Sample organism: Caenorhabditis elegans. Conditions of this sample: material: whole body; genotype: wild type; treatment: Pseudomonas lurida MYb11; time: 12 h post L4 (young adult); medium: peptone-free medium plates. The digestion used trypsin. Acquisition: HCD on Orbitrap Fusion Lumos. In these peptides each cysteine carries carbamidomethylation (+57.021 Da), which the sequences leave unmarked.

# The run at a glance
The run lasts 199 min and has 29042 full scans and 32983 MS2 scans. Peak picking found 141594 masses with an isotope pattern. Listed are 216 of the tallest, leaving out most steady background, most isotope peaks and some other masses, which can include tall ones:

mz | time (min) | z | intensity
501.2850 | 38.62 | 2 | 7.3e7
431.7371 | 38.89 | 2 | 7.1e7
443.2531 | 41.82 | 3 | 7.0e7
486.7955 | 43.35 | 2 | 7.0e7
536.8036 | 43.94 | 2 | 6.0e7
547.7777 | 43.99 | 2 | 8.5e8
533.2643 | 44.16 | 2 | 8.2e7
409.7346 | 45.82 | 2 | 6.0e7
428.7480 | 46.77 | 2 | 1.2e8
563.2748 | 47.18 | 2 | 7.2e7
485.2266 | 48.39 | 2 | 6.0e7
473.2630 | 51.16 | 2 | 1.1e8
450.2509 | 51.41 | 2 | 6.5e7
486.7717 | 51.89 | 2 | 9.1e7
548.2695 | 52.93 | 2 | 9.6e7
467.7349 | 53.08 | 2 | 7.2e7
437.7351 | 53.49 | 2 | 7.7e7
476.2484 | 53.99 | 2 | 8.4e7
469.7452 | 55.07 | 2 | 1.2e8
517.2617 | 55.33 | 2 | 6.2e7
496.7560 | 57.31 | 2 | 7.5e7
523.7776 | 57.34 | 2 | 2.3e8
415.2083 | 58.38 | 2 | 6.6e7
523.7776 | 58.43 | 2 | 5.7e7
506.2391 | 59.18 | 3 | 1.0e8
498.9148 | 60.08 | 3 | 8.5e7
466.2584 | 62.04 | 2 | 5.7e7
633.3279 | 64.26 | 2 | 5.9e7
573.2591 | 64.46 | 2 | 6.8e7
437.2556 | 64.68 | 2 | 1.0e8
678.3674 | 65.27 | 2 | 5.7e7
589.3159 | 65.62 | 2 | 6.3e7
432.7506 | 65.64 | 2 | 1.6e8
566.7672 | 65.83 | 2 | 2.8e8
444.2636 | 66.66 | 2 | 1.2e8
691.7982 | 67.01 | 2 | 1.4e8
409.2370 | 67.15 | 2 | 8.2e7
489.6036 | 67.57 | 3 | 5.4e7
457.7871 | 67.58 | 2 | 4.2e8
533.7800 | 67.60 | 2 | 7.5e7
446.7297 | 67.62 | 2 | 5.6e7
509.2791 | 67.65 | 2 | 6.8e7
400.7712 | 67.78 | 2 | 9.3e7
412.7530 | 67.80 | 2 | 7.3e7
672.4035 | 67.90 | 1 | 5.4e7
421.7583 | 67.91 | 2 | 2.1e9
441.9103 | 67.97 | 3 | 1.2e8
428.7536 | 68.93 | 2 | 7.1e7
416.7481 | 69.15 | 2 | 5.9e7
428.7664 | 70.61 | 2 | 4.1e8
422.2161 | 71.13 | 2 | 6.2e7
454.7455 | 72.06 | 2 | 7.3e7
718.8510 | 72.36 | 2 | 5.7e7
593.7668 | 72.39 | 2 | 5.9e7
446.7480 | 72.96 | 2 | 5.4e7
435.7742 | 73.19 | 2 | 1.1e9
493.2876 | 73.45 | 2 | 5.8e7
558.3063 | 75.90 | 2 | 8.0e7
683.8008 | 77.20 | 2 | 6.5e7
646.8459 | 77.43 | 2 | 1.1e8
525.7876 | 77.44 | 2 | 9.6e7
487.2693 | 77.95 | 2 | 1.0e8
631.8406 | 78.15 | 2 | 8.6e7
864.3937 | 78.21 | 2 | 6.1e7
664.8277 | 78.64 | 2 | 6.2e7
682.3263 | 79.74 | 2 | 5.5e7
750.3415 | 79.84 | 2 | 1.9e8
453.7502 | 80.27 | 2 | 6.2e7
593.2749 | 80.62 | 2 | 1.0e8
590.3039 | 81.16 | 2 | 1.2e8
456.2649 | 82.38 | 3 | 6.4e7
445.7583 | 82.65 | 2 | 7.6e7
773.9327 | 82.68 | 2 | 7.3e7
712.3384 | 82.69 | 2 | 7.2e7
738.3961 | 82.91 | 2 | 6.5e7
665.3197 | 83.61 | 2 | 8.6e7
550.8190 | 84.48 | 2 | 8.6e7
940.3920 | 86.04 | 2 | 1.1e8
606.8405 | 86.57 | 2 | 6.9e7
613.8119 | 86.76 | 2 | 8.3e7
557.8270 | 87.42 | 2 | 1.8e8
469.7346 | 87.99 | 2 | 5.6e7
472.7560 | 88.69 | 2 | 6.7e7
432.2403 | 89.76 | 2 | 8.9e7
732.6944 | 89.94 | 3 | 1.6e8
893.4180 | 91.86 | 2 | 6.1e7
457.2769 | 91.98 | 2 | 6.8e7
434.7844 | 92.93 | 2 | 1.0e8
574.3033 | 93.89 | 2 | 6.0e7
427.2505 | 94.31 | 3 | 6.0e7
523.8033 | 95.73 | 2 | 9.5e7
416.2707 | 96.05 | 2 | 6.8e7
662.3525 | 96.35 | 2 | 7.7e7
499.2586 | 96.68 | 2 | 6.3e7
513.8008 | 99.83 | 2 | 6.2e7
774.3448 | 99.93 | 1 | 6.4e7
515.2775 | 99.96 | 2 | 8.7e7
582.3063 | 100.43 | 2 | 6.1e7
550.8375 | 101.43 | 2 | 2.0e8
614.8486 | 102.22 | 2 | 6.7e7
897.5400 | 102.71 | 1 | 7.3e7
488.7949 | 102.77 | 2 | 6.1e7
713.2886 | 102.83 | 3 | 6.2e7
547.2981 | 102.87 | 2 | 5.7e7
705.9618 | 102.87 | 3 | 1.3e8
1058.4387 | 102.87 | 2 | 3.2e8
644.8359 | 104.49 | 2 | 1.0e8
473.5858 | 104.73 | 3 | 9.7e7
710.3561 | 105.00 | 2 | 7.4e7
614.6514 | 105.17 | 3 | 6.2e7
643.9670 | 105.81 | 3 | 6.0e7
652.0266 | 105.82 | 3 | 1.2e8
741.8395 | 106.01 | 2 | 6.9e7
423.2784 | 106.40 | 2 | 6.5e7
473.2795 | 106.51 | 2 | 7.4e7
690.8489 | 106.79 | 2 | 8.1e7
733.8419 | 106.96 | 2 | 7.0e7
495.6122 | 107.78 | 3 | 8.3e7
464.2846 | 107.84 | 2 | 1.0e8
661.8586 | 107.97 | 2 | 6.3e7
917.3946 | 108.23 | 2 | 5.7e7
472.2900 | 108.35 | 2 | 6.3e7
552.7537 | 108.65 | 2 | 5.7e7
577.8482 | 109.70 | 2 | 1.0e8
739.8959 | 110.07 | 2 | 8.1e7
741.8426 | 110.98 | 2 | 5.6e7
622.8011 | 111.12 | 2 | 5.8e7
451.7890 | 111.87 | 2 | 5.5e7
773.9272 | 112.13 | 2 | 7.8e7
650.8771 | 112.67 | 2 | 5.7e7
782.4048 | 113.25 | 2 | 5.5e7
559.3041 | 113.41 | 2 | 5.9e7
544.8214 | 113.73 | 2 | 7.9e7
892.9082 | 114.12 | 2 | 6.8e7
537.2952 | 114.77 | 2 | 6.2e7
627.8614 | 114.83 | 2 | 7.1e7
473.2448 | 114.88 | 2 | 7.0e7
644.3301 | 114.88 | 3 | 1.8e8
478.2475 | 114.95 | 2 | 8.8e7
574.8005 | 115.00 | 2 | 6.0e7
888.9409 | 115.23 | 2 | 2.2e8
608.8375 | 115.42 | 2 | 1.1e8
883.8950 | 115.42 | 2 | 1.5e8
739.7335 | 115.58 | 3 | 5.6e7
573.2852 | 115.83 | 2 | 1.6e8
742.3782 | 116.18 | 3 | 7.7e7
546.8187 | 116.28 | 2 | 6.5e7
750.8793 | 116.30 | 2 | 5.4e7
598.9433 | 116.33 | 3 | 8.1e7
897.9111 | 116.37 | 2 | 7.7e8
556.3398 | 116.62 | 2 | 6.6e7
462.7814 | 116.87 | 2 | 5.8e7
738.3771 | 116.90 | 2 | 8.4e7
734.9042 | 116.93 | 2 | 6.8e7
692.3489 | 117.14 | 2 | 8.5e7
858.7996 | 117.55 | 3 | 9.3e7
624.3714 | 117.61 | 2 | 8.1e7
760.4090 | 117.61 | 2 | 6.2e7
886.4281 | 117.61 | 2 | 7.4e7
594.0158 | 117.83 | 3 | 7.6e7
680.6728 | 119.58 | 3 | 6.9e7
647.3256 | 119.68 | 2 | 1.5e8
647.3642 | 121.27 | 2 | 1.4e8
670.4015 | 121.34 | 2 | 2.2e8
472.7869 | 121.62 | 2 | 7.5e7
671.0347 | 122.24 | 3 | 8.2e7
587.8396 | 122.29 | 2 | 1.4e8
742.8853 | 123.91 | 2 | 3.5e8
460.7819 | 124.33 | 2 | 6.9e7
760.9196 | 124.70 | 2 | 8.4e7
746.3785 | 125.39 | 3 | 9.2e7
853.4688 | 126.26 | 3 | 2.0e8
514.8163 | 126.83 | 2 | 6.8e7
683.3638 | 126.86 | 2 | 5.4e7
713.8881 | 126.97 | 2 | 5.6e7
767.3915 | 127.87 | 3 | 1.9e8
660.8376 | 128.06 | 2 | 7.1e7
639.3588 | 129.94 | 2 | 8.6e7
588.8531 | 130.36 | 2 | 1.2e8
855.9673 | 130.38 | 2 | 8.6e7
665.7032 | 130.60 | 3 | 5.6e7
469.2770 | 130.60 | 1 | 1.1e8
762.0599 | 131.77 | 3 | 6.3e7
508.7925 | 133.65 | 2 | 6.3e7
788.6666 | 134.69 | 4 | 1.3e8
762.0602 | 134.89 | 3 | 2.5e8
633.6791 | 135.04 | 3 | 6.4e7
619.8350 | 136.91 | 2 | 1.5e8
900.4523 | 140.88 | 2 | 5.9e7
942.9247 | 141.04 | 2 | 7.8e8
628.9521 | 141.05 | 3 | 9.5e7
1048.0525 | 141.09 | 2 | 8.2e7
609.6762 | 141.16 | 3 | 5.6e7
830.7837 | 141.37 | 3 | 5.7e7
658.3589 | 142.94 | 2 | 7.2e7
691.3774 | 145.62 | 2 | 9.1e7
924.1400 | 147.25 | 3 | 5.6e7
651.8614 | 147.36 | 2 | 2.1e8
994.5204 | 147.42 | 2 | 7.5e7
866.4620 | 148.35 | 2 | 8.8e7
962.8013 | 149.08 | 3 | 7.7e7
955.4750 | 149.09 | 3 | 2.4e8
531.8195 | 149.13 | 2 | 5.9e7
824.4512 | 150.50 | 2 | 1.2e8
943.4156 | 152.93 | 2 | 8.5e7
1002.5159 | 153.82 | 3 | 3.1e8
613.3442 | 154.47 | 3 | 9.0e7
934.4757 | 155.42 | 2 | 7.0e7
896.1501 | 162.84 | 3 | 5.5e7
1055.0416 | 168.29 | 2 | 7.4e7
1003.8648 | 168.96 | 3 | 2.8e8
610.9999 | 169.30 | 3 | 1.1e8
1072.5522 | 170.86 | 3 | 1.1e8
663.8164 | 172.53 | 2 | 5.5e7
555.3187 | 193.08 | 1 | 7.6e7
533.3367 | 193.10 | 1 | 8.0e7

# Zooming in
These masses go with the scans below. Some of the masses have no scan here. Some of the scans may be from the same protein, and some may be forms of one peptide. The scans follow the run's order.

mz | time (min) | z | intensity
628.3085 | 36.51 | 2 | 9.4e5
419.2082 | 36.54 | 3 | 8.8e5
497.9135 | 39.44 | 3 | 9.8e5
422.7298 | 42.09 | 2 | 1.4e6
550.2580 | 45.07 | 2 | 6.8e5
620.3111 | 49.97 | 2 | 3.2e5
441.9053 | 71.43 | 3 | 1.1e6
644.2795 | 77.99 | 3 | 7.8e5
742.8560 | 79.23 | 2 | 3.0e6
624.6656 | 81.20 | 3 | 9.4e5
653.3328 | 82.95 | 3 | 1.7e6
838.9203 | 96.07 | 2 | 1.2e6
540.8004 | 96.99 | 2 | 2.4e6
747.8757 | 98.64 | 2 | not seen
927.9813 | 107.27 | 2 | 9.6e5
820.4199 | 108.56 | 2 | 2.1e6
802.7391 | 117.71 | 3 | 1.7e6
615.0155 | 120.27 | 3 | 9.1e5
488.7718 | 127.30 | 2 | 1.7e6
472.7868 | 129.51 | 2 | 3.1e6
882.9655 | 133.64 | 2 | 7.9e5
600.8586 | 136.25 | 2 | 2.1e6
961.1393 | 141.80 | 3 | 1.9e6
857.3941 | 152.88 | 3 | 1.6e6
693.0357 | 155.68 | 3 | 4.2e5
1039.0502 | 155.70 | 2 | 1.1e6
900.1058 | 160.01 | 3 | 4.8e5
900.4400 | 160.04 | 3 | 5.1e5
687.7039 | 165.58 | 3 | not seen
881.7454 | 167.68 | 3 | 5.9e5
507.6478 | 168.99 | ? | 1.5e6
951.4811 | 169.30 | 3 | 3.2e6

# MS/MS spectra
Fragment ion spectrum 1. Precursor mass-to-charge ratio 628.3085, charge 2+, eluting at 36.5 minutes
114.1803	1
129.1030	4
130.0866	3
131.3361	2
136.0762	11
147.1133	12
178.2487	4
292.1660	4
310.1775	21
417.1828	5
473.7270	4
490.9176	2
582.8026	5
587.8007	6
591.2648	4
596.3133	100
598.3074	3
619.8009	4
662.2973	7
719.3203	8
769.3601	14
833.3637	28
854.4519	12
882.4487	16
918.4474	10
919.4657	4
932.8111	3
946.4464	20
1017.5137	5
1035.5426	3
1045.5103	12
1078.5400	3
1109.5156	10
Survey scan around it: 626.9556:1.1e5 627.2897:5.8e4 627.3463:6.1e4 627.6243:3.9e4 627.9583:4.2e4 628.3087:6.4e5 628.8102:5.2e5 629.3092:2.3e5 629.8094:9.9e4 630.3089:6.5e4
Annotated peaks:
y1+ +K: 147.1133
y2+ +Y: 310.1775
b5+: 591.2648
b6+ +A: 662.2973
b7+ +G: 719.3203
b8+ +N: 833.3637
b8++: 417.1828
b9+ +L: 946.4464
b9++: 473.7270
b10+ +Y: 1109.5156
y1-H2O+: 129.1030
y1-NH3+: 130.0866
y2-H2O+: 292.1660
b8-CH4SO+: 769.3601
b9-CH4SO+: 882.4487
b10-CH4SO+: 1045.5103
a9+: 918.4474
parent-CH4SO++: 596.3133
parent-NH3++: 619.8009
Imm-Y: 136.0762
Peptide matches: {"RM(ox)ESAAGNLYK": "99%"}

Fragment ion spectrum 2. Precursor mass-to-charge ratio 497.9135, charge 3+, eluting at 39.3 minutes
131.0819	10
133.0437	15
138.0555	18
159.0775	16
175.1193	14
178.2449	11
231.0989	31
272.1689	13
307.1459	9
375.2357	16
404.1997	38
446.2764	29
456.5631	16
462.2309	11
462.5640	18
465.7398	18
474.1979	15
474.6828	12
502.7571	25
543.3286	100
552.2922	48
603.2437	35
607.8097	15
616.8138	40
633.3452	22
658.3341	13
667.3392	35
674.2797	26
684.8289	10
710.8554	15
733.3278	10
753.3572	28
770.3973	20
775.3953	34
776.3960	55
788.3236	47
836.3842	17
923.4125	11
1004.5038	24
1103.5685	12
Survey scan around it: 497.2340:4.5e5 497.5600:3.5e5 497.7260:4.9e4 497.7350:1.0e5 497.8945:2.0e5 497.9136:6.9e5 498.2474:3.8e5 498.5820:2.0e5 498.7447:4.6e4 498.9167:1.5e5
Annotated peaks:
y2+ +CK: 307.1459
y3+ +P: 404.1997
y5+ +TK: 633.3452
y6+ +H: 770.3973
y8+ +SF: 1004.5038
y8++: 502.7571
y9+ +V: 1103.5685
y9++: 552.2922
y10++ +E: 616.8138
y11++ +T: 667.3392
y12++ +S: 710.8554
b2+ +AS: 159.0775
y10-H2O++: 607.8097
y11-H2O++: 658.3341
a2+: 131.0819
Imm-C(cam): 133.0437
Peptide matches: {"ASTEVSFHTKPCK": "99%"}

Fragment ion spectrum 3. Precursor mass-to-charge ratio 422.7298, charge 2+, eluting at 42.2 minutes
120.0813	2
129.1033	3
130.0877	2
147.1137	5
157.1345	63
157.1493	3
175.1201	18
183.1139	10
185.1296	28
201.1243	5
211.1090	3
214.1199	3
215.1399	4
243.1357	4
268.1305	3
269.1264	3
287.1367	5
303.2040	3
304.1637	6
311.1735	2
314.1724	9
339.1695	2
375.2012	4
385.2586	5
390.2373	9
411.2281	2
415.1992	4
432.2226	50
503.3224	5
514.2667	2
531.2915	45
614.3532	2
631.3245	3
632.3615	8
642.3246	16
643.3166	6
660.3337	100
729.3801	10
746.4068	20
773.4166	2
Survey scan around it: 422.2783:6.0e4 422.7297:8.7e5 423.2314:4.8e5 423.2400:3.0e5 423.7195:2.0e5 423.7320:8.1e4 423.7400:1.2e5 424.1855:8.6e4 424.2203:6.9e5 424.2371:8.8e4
Annotated peaks:
y1+ +R: 175.1201
y2+ +E: 304.1637
y3+ +A: 375.2012
y4+ +G: 432.2226
y5+ +V: 531.2915
y6+ +E: 660.3337
y7+ +I: 773.4166
b2+ +AI: 185.1296
b3+ +E: 314.1724
y2-NH3+: 287.1367
y4-NH3+: 415.1992
y5-NH3+: 514.2667
y6-H2O+: 642.3246
a2+: 157.1345
internal IE-CO: 215.1399
internal IE: 243.1357
Peptide matches: {"AIEVGAER": "99%"}

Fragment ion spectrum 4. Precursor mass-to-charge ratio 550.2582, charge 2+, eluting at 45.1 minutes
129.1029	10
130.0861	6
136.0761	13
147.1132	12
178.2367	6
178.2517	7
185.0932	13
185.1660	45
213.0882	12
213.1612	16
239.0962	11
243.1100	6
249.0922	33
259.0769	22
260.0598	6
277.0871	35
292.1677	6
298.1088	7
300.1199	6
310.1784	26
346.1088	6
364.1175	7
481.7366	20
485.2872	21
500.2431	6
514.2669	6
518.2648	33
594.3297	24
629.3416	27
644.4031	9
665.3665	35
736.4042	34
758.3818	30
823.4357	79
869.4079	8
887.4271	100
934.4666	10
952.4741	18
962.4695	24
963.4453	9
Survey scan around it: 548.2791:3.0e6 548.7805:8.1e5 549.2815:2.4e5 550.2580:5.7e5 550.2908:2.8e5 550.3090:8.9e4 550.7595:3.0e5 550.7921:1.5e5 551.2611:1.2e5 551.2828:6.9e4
Annotated peaks:
y1+ +K: 147.1132
y2+ +Y: 310.1784
y5+ +GNL: 594.3297
y6+ +A: 665.3665
y7+ +A: 736.4042
y8+ +S: 823.4357
y9+ +E: 952.4741
b2+ +M(ox)E: 277.0871
b3+ +S: 364.1175
y1-H2O+: 129.1029
y1-NH3+: 130.0861
y2-H2O+: 292.1677
y9-H2O+: 934.4666
b2-CH4SO+: 213.0882
b2-H2O+: 259.0769
b3-CH4SO+: 300.1199
b3-H2O+: 346.1088
a2+: 249.0922
parent-CH4SO++: 518.2648
internal AGN: 243.1100
Imm-Y: 136.0761
Peptide matches: {"M(ox)ESAAGNLYK": "99%"}

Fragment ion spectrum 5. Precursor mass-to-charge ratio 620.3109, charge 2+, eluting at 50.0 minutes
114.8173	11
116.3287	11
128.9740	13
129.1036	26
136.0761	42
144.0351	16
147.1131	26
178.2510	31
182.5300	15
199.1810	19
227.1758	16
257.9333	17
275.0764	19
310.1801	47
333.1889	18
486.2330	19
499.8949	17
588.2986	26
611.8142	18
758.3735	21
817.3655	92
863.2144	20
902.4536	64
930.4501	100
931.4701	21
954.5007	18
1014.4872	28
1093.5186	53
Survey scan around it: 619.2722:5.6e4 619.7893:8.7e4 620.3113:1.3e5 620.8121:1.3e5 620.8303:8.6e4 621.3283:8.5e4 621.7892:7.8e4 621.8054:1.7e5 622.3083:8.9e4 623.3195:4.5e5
Against scan 1, this peptide measures about 16.00 Da lighter. Recurring here: scan 1's y1+ and y2+. Shifted by that mass: that scan's b8+ to 817.3655, b9+ to 930.4501, b10+ to 1093.5186.
Annotated peaks:
y1+ +K: 147.1131
y2+ +Y: 310.1801
y6++: 333.1889
b8+: 817.3655
b9+ +L: 930.4501
b10+ +Y: 1093.5186
y1-H2O+: 129.1036
a9+: 902.4536
Imm-Y: 136.0761
Peptide matches: {"RMESAAGNLYK": "90%"}

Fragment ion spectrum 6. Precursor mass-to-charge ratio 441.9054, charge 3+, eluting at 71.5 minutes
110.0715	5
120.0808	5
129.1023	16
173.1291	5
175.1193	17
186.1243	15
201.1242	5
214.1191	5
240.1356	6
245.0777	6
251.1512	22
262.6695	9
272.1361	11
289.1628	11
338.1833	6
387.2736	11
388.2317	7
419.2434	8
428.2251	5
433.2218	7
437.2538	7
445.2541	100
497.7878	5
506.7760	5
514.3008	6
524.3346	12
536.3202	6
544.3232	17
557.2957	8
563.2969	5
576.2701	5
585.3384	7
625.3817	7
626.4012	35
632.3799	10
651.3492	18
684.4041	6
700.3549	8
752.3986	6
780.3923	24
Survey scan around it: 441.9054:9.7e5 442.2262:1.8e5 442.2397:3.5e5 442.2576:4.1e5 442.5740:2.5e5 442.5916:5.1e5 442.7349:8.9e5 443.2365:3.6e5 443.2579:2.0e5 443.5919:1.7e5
Annotated peaks:
y1+ +R: 175.1193
y2+ +N: 289.1628
y3+ +V: 388.2317
y4+ +G: 445.2541
y5+ +V: 544.3232
b2+ +IH: 251.1512
b3+ +S: 338.1833
b4+ +V: 437.2538
b5+ +V: 536.3202
b6+ +D: 651.3492
b7+ +E: 780.3923
y2-NH3+: 272.1361
y4-NH3+: 428.2251
b4-H2O+: 419.2434
a7+: 752.3986
internal VN-CO: 186.1243
internal VN: 214.1191
internal DE: 245.0777
Imm-H: 110.0715
Peptide matches: {"IHSVVDEVGVNR": "99%"}

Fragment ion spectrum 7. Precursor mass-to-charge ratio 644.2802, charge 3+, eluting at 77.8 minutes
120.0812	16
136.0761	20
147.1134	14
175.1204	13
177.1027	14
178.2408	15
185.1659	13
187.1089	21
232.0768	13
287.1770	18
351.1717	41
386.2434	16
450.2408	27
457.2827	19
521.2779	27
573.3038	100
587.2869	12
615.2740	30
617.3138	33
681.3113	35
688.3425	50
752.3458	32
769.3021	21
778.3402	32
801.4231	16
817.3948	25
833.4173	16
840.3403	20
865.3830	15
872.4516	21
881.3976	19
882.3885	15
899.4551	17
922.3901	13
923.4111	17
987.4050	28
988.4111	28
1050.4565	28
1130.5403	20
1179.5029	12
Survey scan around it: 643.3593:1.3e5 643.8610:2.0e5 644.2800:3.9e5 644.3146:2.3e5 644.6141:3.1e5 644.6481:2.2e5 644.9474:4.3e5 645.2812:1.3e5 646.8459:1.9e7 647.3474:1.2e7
Annotated peaks:
y1+ +K: 147.1134
y3+ +GM(ox): 351.1717
y4+ +V: 450.2408
y5+ +A: 521.2779
y6+ +C: 681.3113
y7+ +A: 752.3458
y8+ +E: 881.3976
b5+: 615.2740
b6+ +Y: 778.3402
b8+ +SG: 922.3901
b9+ +Q: 1050.4565
b10+ +E: 1179.5029
y4-CH4SO+: 386.2434
y5-CH4SO+: 457.2827
y6-CH4SO+: 617.3138
y8-CH4SO+: 817.3948
a2+: 177.1027
Imm-F: 120.0812
Imm-Y: 136.0761
Peptide matches: {"GFCHLYSGQEACAVGM(ox)K": "99%"}

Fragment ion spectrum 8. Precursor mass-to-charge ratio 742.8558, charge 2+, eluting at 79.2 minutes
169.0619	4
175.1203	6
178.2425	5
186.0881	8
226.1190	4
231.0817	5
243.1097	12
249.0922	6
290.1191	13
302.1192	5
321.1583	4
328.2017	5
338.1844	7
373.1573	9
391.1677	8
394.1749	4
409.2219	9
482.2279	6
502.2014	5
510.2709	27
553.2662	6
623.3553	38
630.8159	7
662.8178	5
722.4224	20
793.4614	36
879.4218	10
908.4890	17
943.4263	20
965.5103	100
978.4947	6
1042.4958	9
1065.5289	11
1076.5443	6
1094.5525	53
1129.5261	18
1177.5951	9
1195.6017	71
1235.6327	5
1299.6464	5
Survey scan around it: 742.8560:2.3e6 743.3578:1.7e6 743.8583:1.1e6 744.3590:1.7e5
Annotated peaks:
y1+ +R: 175.1203
y2+ +Y: 338.1844
y3+ +A: 409.2219
y4+ +T: 510.2709
y5+ +I: 623.3553
y6+ +V: 722.4224
y7+ +A: 793.4614
y8+ +D: 908.4890
y9+ +G: 965.5103
y10+ +E: 1094.5525
y11+ +T: 1195.6017
b3+ +AAM(ox): 290.1191
b4+ +T: 391.1677
y2-NH3+: 321.1583
y10-H2O+: 1076.5443
y11-H2O+: 1177.5951
y12-H2O++: 662.8178
b3-CH4SO+: 226.1190
b4-H2O+: 373.1573
b5-H2O+: 502.2014
b12-H2O+: 1129.5261
internal M(ox)T-H2O: 231.0817
internal M(ox)T: 249.0922
Peptide matches: {"AAM(ox)TEGDAVITAYR": "99%"}

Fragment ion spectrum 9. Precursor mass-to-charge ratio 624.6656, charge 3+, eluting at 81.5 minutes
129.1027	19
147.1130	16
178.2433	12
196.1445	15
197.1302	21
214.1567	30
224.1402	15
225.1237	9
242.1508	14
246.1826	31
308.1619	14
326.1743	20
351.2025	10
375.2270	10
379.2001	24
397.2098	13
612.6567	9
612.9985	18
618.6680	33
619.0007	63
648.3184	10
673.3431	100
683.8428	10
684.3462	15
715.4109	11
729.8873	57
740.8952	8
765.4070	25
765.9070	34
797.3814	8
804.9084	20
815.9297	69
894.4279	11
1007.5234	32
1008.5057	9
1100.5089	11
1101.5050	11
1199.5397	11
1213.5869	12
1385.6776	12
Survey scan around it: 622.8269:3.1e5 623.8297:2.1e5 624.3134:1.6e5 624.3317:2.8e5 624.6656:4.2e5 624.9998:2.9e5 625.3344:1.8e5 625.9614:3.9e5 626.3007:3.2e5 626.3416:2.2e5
Annotated peaks:
y1+ +K: 147.1130
y2+ +V: 246.1826
y3+ +E: 375.2270
y13++: 673.3431
y14++ +L: 729.8873
y15++ +A: 765.4070
y16++ +T: 815.9297
b2+ +QL: 242.1508
y1-H2O+: 129.1027
b2-H2O+: 224.1402
b2-NH3+: 225.1237
b3-NH3+: 326.1743
b4-NH3+: 397.2098
b14-H2O++: 683.8428
b16-H2O++: 804.9084
a2+: 214.1567
parent-H2O+++: 618.6680
parent-NH3+++: 619.0007
b14-H2O++ isotope: 684.3462
y15++ isotope: 765.9070
Peptide matches: {"QLTALGSRPSGSDNLEVK": "90%"}

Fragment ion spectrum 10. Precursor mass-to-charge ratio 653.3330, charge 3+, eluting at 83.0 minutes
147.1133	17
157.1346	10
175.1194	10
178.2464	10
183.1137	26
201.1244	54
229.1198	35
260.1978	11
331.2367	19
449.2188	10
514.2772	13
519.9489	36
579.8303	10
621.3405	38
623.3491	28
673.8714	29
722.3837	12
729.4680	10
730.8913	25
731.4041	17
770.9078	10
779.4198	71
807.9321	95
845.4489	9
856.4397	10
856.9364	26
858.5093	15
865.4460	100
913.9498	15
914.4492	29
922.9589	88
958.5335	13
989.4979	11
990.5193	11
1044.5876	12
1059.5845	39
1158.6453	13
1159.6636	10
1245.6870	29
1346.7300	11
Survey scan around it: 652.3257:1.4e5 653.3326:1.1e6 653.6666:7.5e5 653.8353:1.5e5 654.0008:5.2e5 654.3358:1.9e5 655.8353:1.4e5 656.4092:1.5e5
Annotated peaks:
y1+ +K: 147.1133
y2+ +L: 260.1978
y3+ +A: 331.2367
y6+ +RED: 731.4041
y7+ +N: 845.4489
y8+ +L: 958.5335
y9+ +T: 1059.5845
y10+ +V: 1158.6453
y10++: 579.8303
y11+ +S: 1245.6870
y11++: 623.3491
y12+ +T: 1346.7300
y12++: 673.8714
y13++ +N: 730.8913
y14++ +P: 779.4198
y15++ +G: 807.9321
y16++ +N(deam): 865.4460
y17++ +D: 922.9589
b2+ +LD: 229.1198
y13-NH3++: 722.3837
y14-NH3++: 770.9078
y16-H2O++: 856.4397
y16-NH3++: 856.9364
y17-H2O++: 913.9498
y17-NH3++: 914.4492
a2+: 201.1244
Peptide matches: {"LDN(deam)GPNTSVTLNREDALK": "99%"}

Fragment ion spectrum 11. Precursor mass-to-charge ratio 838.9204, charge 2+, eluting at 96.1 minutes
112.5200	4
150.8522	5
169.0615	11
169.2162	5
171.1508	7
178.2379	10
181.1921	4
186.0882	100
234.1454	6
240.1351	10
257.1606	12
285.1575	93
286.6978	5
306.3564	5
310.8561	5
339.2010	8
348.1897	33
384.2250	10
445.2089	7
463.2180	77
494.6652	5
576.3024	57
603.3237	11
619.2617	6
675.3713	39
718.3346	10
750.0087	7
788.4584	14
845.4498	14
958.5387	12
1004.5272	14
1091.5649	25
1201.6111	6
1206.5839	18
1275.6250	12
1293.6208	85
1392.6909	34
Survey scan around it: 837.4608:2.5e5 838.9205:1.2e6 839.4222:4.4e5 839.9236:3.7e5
Annotated peaks:
y2+ +SK: 234.1454
y4+ +GG: 348.1897
y5+ +N(deam): 463.2180
y6+ +L: 576.3024
y7+ +V: 675.3713
y8+ +I: 788.4584
y10+ +SE: 1004.5272
y11+ +S: 1091.5649
y12+ +D: 1206.5839
y13+ +S: 1293.6208
y14+ +V: 1392.6909
b2+ +AN: 186.0882
b3+ +V: 285.1575
b4+ +V: 384.2250
y5-H2O+: 445.2089
y13-H2O+: 1275.6250
b2-NH3+: 169.0615
a3+: 257.1606
Peptide matches: {"ANVVSDSSEIVLN(deam)GGSK": "99%"}

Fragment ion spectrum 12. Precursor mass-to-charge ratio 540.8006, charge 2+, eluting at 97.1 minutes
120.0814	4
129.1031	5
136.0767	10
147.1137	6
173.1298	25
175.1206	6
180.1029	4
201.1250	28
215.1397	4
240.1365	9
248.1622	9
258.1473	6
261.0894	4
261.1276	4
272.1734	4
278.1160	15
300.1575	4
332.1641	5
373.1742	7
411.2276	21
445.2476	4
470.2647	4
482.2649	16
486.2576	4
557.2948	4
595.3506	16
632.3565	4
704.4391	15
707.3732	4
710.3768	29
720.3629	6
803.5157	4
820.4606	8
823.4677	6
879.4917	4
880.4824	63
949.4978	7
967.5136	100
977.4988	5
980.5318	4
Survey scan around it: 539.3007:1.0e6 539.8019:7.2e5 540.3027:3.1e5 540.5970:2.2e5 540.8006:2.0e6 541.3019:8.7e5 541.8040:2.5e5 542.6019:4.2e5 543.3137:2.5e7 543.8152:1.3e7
Annotated peaks:
y1+ +K: 147.1137
y2+ +T: 248.1622
y3+ +Y: 411.2276
y4+ +A: 482.2649
y5+ +I: 595.3506
y6+ +D: 710.3768
y7+ +L: 823.4677
y8+ +G: 880.4824
y9+ +S: 967.5136
b2+ +IS: 201.1250
b3+ +G: 258.1473
b5+ +LD: 486.2576
y1-H2O+: 129.1031
y9-H2O+: 949.4978
b3-H2O+: 240.1365
a2+: 173.1298
internal DIA: 300.1575
internal SGLD: 373.1742
Imm-Y: 136.0767
Peptide matches: {"ISGLDIAYTK": "99%"}

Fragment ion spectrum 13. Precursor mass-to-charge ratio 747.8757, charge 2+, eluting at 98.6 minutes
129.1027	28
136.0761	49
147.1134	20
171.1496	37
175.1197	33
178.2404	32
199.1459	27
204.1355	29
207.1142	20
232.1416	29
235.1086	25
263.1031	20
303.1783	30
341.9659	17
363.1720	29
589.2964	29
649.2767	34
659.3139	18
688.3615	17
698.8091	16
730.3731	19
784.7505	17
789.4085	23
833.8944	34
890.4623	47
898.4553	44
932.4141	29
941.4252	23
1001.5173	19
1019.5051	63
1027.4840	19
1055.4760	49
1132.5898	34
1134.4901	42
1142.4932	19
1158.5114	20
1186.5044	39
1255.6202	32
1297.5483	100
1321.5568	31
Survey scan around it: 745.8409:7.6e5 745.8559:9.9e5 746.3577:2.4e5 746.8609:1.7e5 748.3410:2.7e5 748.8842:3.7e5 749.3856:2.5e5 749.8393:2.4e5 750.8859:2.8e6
Annotated peaks:
y1+ +R: 175.1197
y5+: 589.2964
y6+ +V: 688.3615
y7+ +T: 789.4085
y8+ +T: 890.4623
y9+ +E: 1019.5051
y10+ +L: 1132.5898
b2+ +YA: 235.1086
b3+ +Q: 363.1720
a2+: 207.1142
Imm-Y: 136.0761
Peptide matches: {"YAQLETTVGEIDR": "99%"}

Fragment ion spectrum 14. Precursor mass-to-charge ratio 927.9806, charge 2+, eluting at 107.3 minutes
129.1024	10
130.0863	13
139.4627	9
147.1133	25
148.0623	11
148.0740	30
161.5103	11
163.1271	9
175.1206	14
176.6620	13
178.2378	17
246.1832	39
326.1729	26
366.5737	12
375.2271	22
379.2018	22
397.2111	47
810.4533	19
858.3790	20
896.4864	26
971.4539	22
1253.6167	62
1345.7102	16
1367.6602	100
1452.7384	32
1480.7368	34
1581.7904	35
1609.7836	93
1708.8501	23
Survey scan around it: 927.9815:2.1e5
Relative to scan 9, this peptide measures about 17.03 Da lighter. Recurring here: that scan's y1+, y2+ and y3+.
Annotated peaks:
y1+ +K: 147.1133
y2+ +V: 246.1832
y3+ +E: 375.2271
b3+ +(pyro)-QLT: 326.1729
b4+ +A: 397.2111
b8+: 810.4533
b13+: 1253.6167
b14+ +N: 1367.6602
b15+ +L: 1480.7368
b16+ +E: 1609.7836
b17+ +V: 1708.8501
y1-H2O+: 129.1024
y1-NH3+: 130.0863
b4-H2O+: 379.2018
a16+: 1581.7904
Peptide matches: {"(pyro)-QLTALGSRPSGSDNLEVK": "90%"}

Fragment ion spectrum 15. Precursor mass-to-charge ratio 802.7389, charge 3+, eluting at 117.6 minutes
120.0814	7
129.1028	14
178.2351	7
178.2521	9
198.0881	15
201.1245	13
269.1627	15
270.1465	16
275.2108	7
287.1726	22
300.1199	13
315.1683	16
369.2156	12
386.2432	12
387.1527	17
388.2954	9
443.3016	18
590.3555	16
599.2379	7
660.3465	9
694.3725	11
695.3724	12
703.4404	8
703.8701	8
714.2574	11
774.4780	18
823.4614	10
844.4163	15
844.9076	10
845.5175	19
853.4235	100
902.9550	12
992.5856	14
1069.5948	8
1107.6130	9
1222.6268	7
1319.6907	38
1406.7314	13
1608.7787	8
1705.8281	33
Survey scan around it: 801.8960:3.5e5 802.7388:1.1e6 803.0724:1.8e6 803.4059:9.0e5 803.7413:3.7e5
Annotated peaks:
y2+ +KK: 275.2108
y3+ +L: 388.2954
y5+ +SD: 590.3555
y6+ +L: 703.4404
y7+ +A: 774.4780
y8+ +A: 845.5175
y9+ +F: 992.5856
y10+ +D: 1107.6130
y11+ +D: 1222.6268
y12+ +P: 1319.6907
y12++: 660.3465
y13+ +S: 1406.7314
y13++: 703.8701
y15+ +SD: 1608.7787
y16+ +P: 1705.8281
y16++: 853.4235
y17++ +V: 902.9550
b4+: 315.1683
y1-H2O+: 129.1028
y5-NH3++: 287.1726
y16-H2O++: 844.4163
y16-NH3++: 844.9076
b3-H2O+: 198.0881
internal VT: 201.1245
internal PSD: 300.1199
internal PSDS: 387.1527
internal PSDSPD: 599.2379
Imm-F: 120.0814
Peptide matches: {"GTGVVTSVPSDSPDDFAALSDLKK": "99%"}

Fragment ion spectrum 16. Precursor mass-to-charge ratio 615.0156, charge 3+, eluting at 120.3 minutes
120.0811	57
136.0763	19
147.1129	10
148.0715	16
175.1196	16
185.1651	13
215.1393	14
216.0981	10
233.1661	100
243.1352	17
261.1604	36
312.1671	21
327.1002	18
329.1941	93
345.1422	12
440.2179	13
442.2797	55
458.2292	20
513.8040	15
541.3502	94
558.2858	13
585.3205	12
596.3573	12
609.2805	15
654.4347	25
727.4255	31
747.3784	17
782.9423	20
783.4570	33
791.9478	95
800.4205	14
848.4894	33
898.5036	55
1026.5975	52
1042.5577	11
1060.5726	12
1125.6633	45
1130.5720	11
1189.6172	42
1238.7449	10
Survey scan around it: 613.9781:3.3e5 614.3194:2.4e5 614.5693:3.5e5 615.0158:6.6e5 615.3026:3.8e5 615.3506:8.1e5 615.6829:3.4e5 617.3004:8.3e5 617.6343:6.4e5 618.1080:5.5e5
Annotated peaks:
y1+ +R: 175.1196
y3+ +PG: 329.1941
y4+ +I: 442.2797
y5+ +V: 541.3502
y6+ +I: 654.4347
y8+ +DE: 898.5036
y9+ +K: 1026.5975
y9++: 513.8040
y10+ +V: 1125.6633
y11+ +I: 1238.7449
y13++ +SQ: 727.4255
y14++ +E: 791.9478
y15++ +L: 848.4894
b2+ +FL: 261.1604
b9+: 1060.5726
b10+ +E: 1189.6172
y3-NH3+: 312.1671
y14-H2O++: 782.9423
b7-NH3+: 800.4205
b9-H2O+: 1042.5577
a2+: 233.1661
internal LE-CO: 215.1393
internal SQ: 216.0981
internal LE: 243.1352
internal ESQ: 345.1422
internal LESQ: 458.2292
Imm-F: 120.0811
Peptide matches: {"FLESQIVKDEIVIPGR": "99%"}

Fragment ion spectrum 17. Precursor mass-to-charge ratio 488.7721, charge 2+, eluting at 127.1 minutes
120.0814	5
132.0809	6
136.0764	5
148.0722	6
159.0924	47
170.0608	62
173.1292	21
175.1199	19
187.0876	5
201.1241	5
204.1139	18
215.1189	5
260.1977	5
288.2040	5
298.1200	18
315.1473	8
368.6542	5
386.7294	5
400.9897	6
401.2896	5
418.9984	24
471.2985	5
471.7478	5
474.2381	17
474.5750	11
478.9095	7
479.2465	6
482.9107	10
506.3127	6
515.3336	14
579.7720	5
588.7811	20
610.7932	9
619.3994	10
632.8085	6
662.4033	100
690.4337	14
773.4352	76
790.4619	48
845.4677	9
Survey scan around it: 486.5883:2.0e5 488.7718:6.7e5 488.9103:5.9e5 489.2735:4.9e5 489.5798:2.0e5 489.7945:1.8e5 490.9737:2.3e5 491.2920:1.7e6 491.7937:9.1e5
Annotated peaks:
y1+ +R: 175.1199
y2+ +L: 288.2040
y3+ +L: 401.2896
y4+ +N: 515.3336
y5+ +F: 662.4033
y6+ +Q: 790.4619
b2+ +WQ: 315.1473
y6-NH3+: 773.4352
b2-NH3+: 298.1200
Imm-F: 120.0814
Imm-W: 159.0924
Peptide matches: {"WQFNLLR": "99%"}

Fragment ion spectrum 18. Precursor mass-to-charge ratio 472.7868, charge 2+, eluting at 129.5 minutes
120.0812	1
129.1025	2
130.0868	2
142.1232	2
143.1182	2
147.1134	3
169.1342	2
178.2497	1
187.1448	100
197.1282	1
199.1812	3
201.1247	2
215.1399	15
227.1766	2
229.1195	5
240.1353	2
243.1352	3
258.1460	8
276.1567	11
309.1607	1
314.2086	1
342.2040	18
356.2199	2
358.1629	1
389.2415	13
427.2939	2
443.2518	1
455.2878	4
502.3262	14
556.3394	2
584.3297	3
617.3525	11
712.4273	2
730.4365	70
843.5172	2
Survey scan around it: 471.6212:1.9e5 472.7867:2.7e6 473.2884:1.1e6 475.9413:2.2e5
Annotated peaks:
y1+ +K: 147.1134
y2+ +E: 276.1567
y3+ +L: 389.2415
y4+ +I: 502.3262
y5+ +D: 617.3525
y6+ +L: 730.4365
y7+ +I: 843.5172
b2+ +TI: 215.1399
b4+ +LD: 443.2518
b5+ +I: 556.3394
y1-H2O+: 129.1025
y1-NH3+: 130.0868
y2-H2O+: 258.1460
y6-H2O+: 712.4273
b2-H2O+: 197.1282
a2+: 187.1448
internal IL-CO: 199.1812
internal LD-CO: 201.1247
internal IL: 227.1766
internal LD: 229.1195
internal LE: 243.1352
internal ILD: 342.2040
internal ILE: 356.2199
internal ILDI: 455.2878
Peptide matches: {"TILDILEK": "99%"}

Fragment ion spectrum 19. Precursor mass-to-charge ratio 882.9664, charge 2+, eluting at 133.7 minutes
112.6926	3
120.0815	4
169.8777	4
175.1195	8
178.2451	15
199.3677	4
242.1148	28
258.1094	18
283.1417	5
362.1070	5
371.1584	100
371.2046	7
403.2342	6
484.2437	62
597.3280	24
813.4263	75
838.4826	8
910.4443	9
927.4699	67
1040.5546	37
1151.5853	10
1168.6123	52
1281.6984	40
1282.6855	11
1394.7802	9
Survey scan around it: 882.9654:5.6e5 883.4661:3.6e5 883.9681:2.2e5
Annotated peaks:
y1+ +R: 175.1195
y3+ +VE: 403.2342
y7+: 813.4263
y8+ +N: 927.4699
y9+ +L: 1040.5546
y10+ +Q: 1168.6123
y11+ +I: 1281.6984
y12+ +L: 1394.7802
b2+ +(ac)-AQ: 242.1148
b3+ +E: 371.1584
b4+ +L: 484.2437
b5+ +I: 597.3280
y8-NH3+: 910.4443
y10-NH3+: 1151.5853
internal QE: 258.1094
internal PGQ: 283.1417
Peptide matches: {"(ac)-AQELIQLNPGQQVER": "99%"}

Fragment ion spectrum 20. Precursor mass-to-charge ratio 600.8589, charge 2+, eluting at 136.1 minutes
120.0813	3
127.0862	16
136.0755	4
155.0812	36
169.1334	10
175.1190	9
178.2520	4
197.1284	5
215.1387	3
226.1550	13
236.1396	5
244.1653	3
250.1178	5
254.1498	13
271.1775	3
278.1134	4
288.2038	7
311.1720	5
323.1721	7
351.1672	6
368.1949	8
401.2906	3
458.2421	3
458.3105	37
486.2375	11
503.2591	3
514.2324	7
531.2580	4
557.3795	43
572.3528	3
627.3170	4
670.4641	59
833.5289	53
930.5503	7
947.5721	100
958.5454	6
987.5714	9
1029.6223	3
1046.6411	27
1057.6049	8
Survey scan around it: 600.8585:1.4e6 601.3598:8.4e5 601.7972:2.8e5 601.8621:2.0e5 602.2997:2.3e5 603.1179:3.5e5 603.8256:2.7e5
Annotated peaks:
y1+ +R: 175.1190
y2+ +I: 288.2038
y3+ +I: 401.2906
y4+ +G: 458.3105
y5+ +V: 557.3795
y6+ +L: 670.4641
y7+ +Y: 833.5289
y8+ +N: 947.5721
y9+ +V: 1046.6411
y10++ +P: 572.3528
b2+ +GP: 155.0812
b3+ +V: 254.1498
b4+ +N: 368.1949
b5+ +Y: 531.2580
y2-NH3+: 271.1775
y8-NH3+: 930.5503
y9-NH3+: 1029.6223
b3-H2O+: 236.1396
b4-NH3+: 351.1672
b5-NH3+: 514.2324
b6-NH3+: 627.3170
a2+: 127.0862
a3+: 226.1550
internal PV-CO: 169.1334
internal PV: 197.1284
internal NY-CO: 250.1178
internal NY: 278.1134
internal PVN: 311.1720
Imm-Y: 136.0755
Peptide matches: {"GPVNYLVGIIR": "99%"}

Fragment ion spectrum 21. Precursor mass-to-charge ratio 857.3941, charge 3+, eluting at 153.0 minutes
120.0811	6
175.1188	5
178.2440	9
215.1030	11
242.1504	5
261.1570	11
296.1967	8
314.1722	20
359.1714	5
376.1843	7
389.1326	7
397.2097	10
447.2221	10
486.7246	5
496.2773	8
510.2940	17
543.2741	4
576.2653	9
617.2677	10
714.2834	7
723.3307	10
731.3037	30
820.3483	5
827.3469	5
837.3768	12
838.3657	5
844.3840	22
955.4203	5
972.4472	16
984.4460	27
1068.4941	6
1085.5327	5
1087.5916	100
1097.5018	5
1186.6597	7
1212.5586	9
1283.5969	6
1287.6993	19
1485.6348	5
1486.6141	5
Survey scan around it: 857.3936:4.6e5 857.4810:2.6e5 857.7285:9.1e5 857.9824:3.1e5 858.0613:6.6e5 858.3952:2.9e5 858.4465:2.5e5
Annotated peaks:
y2+ +NK: 261.1570
y3+ +D: 376.1843
y4+ +A: 447.2221
y5+ +E: 576.2653
y6+ +F: 723.3307
y7+ +N: 837.3768
y8+ +F: 984.4460
y10+ +DI: 1212.5586
y11+ +A: 1283.5969
b3+ +NPF: 359.1714
b6+ +EEN: 731.3037
b7+ +I: 844.3840
b8+ +Q: 972.4472
b9+ +L: 1085.5327
y7-NH3+: 820.3483
y19-H2O++: 1097.5018
b8-NH3+: 955.4203
internal IQ: 242.1504
internal SDAD: 389.1326
Imm-F: 120.0811
Peptide matches: {"NPFEENIQLSDADIFNFEADNK": "99%"}

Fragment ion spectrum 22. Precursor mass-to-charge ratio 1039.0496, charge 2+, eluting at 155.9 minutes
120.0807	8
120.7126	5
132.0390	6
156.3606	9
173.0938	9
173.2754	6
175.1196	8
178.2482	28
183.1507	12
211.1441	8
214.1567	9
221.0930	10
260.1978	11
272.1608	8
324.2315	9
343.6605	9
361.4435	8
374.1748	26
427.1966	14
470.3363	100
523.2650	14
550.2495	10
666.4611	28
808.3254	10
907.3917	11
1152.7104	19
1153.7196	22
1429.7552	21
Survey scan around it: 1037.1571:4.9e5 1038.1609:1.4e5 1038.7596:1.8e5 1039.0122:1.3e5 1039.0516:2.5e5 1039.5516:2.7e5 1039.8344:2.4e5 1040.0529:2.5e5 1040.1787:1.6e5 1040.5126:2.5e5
Annotated peaks:
y2+ +IK: 260.1978
y4+ +PI: 470.3363
y6+ +PV: 666.4611
y10+: 1152.7104
b2+ +YG: 221.0930
b5+ +LTD: 550.2495
b7-H2O+: 808.3254
b8-H2O+: 907.3917
internal LP-CO: 183.1507
internal LP: 211.1441
internal GLT: 272.1608
internal PII: 324.2315
internal PFE: 374.1748
Imm-F: 120.0807
y10+ isotope: 1153.7196
Peptide matches: {"YGLTDEM(ox)VLPFEPVPIIK": "90%"}

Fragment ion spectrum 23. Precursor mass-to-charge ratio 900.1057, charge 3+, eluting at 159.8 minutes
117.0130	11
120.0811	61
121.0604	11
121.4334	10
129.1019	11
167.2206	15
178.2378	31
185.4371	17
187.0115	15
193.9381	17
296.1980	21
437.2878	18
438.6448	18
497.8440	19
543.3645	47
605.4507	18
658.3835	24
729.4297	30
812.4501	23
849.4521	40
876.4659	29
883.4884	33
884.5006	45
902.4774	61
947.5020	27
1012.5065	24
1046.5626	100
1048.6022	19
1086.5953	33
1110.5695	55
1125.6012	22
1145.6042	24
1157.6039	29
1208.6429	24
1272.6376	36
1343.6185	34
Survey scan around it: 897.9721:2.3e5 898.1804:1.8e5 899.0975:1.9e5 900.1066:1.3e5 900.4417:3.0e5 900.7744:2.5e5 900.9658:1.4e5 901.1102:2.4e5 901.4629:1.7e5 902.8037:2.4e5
Annotated peaks:
y5+: 543.3645
y7+ +AD: 729.4297
y8+ +M(ox): 876.4659
y9+ +A: 947.5020
y10+ +Y: 1110.5695
y10-CH4SO+: 1046.5626
b3-H2O+: 296.1980
Imm-F: 120.0811
Peptide matches: {"LSLADAGDGLEDANFVYAM(ox)ADAAILR": "60%"}

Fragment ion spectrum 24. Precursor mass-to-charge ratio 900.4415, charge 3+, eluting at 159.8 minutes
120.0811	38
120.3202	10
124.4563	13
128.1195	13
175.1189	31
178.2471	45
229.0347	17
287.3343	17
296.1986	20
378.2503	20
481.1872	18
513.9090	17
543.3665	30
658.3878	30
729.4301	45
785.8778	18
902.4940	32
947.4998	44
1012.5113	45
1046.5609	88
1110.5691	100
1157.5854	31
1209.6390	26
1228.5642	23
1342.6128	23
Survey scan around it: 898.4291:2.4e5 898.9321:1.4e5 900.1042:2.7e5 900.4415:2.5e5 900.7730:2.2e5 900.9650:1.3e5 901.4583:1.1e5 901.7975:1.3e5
Annotated peaks:
y1+ +R: 175.1189
y5+: 543.3665
y6+ +D: 658.3878
y7+ +A: 729.4301
y9+ +AM(ox): 947.4998
y10+ +Y: 1110.5691
y11+ +V: 1209.6390
b13+: 1228.5642
b14+ +N: 1342.6128
y10-CH4SO+: 1046.5609
b3-H2O+: 296.1986
Imm-F: 120.0811
Peptide matches: {"LSLADAGDGLEDANFVYAM(ox)ADAAILR selected as M+1": "90%"}

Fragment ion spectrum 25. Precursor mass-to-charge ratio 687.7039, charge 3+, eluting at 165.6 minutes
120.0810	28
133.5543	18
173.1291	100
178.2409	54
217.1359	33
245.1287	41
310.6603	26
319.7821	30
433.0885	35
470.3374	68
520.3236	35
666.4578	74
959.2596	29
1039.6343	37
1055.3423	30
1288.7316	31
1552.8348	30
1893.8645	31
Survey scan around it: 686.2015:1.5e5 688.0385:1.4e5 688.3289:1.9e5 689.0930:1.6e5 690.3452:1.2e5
Annotated peaks:
y4+: 470.3374
y6+ +PV: 666.4578
y9+ +PFE: 1039.6343
Imm-F: 120.0810
Peptide matches: {"YGLTDEMVLPFEPVPIIK": "60%"}

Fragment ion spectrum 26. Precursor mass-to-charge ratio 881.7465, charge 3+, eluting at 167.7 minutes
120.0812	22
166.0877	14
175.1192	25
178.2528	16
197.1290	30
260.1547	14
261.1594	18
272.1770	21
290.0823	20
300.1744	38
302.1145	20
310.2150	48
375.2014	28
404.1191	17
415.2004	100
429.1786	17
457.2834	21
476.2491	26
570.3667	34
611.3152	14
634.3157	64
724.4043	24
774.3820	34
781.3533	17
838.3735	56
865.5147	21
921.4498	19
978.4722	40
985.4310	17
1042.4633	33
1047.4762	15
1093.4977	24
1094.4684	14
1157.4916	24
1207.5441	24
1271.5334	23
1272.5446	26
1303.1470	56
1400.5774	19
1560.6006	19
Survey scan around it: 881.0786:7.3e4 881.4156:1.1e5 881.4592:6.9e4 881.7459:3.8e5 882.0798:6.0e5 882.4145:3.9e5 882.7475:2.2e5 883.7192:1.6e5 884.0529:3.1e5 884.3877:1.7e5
Annotated peaks:
y1+ +R: 175.1192
y3+ +AE: 375.2014
y4+ +T: 476.2491
y6+ +GT: 634.3157
y7+ +M(ox): 781.3533
y8+ +G: 838.3735
y10+ +GF: 1042.4633
y11+ +N(deam): 1157.4916
y12+ +N: 1271.5334
y13+ +E: 1400.5774
y14+ +C: 1560.6006
b2+ +LW: 300.1744
b3+ +D: 415.2004
b6+ +LPV: 724.4043
y9-CH4SO+: 921.4498
y10-CH4SO+: 978.4722
y11-CH4SO+: 1093.4977
y12-CH4SO+: 1207.5441
a2+: 272.1770
internal PV: 197.1290
internal LF: 261.1594
internal CE: 290.0823
internal WD: 302.1145
internal LPV: 310.2150
internal PVLF: 457.2834
Imm-F: 120.0812
y12+ isotope: 1272.5446
Peptide matches: {"LWDLPVLFVCENN(deam)GFGM(ox)GTTAER": "98%"}

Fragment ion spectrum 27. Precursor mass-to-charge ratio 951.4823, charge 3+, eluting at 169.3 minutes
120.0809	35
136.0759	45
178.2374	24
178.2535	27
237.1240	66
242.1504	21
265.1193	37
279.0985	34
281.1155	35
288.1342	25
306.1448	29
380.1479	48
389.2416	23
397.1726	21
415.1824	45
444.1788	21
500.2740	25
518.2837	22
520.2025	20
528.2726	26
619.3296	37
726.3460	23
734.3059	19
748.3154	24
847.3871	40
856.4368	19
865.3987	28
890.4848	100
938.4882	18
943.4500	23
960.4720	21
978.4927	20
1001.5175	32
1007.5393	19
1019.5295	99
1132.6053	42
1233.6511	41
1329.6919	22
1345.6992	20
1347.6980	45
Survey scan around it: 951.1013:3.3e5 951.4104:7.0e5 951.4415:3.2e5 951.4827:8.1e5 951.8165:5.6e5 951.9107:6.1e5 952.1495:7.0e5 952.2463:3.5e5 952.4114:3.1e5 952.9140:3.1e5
Annotated peaks:
y3+ +LEK: 389.2416
y4+ +E: 518.2837
y5+ +T: 619.3296
y8+ +GTL: 890.4848
y9+ +E: 1019.5295
y10+ +L: 1132.6053
y11+ +T: 1233.6511
y12+ +N: 1347.6980
b8+: 865.3987
b9+ +L: 978.4927
y4-H2O+: 500.2740
y9-H2O+: 1001.5175
y12-H2O+: 1329.6919
b7-H2O+: 734.3059
b8-H2O+: 847.3871
b9-H2O+: 960.4720
internal YT-CO: 237.1240
internal YT: 265.1193
internal DY: 279.0985
internal DYT: 380.1479
internal PTSE: 415.1824
Imm-Y: 136.0759
Peptide matches: {"VDTGDYTILPTSELNTLEGTLTELEK": "90%"}

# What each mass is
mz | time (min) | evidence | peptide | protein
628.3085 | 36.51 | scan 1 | RM(ox)ESAAGNLYK | pdha-1
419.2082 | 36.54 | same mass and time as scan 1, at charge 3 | RM(ox)ESAAGNLYK | pdha-1
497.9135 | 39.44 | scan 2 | ASTEVSFHTKPCK | pdha-1
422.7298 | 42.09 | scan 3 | AIEVGAER | vha-5
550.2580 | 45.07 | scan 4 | M(ox)ESAAGNLYK | pdha-1
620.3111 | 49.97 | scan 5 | RMESAAGNLYK | pdha-1
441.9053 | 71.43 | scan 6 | IHSVVDEVGVNR | B0495.7
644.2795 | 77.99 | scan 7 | GFCHLYSGQEACAVGM(ox)K | pdha-1
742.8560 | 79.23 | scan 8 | AAM(ox)TEGDAVITAYR | pdha-1
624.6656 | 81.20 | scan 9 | QLTALGSRPSGSDNLEVK | B0495.7
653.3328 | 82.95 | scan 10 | LDN(deam)GPNTSVTLNREDALK | pdha-1
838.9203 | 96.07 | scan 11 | ANVVSDSSEIVLN(deam)GGSK | vha-5
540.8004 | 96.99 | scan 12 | ISGLDIAYTK | B0495.7
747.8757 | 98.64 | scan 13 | YAQLETTVGEIDR | syf-1
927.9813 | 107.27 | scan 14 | (pyro)-QLTALGSRPSGSDNLEVK | B0495.7
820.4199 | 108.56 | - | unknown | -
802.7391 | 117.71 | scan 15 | GTGVVTSVPSDSPDDFAALSDLKK | lars-1
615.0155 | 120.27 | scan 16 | FLESQIVKDEIVIPGR | vha-5
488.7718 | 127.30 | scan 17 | WQFNLLR | lars-1
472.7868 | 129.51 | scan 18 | TILDILEK | lars-1
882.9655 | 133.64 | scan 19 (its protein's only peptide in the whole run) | (ac)-AQELIQLNPGQQVER | ttbk-8.2 (rests on one peptide)
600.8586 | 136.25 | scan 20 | GPVNYLVGIIR | vha-5
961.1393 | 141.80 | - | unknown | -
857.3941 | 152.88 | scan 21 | NPFEENIQLSDADIFNFEADNK | lars-1
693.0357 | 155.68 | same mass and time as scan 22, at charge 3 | YGLTDEM(ox)VLPFEPVPIIK | lars-1
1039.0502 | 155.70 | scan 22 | YGLTDEM(ox)VLPFEPVPIIK | lars-1
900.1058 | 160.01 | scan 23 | LSLADAGDGLEDANFVYAM(ox)ADAAILR (uncertain) | lars-1, if the peptide is right
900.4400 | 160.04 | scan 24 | LSLADAGDGLEDANFVYAM(ox)ADAAILR selected as M+1 | lars-1
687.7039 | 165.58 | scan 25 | YGLTDEMVLPFEPVPIIK (uncertain) | lars-1, if the peptide is right
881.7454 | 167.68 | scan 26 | LWDLPVLFVCENN(deam)GFGM(ox)GTTAER | pdha-1
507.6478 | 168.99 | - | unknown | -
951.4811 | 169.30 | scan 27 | VDTGDYTILPTSELNTLEGTLTELEK | vha-5

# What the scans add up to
- Scans 1, 2, 4, 5, 7, 8, 10 and 26: 7 peptides of Probable pyruvate dehydrogenase E1 component subunit alpha, mitochondrial (pdha-1, P52899). These scans cover residues 24-36, 40-57, 67-77, 83-113 and 207-229 of its 397 residues.
- Scans 3, 11, 16, 20 and 27: 5 peptides of V-type proton ATPase 116 kDa subunit a 2 (vha-5, G5EEK9). These scans cover residues 67-108, 168-178, 339-346 and 713-729 of its 873 residues.
- Scans 6, 9, 12 and 14: 3 peptides of Putative endoplasmic reticulum metallopeptidase 1-A (B0495.7, Q09216). These scans cover residues 84-101, 113-124 and 308-317 of its 895 residues.
- Scans 15, 17, 18, 21, 22 and 24: 6 peptides of Leucine--tRNA ligase (lars-1, Q09996). These scans cover residues 217-223, 386-409, 417-434, 743-768, 954-961 and 1140-1161 of its 1186 residues. Scans 23 and 25 may belong here too.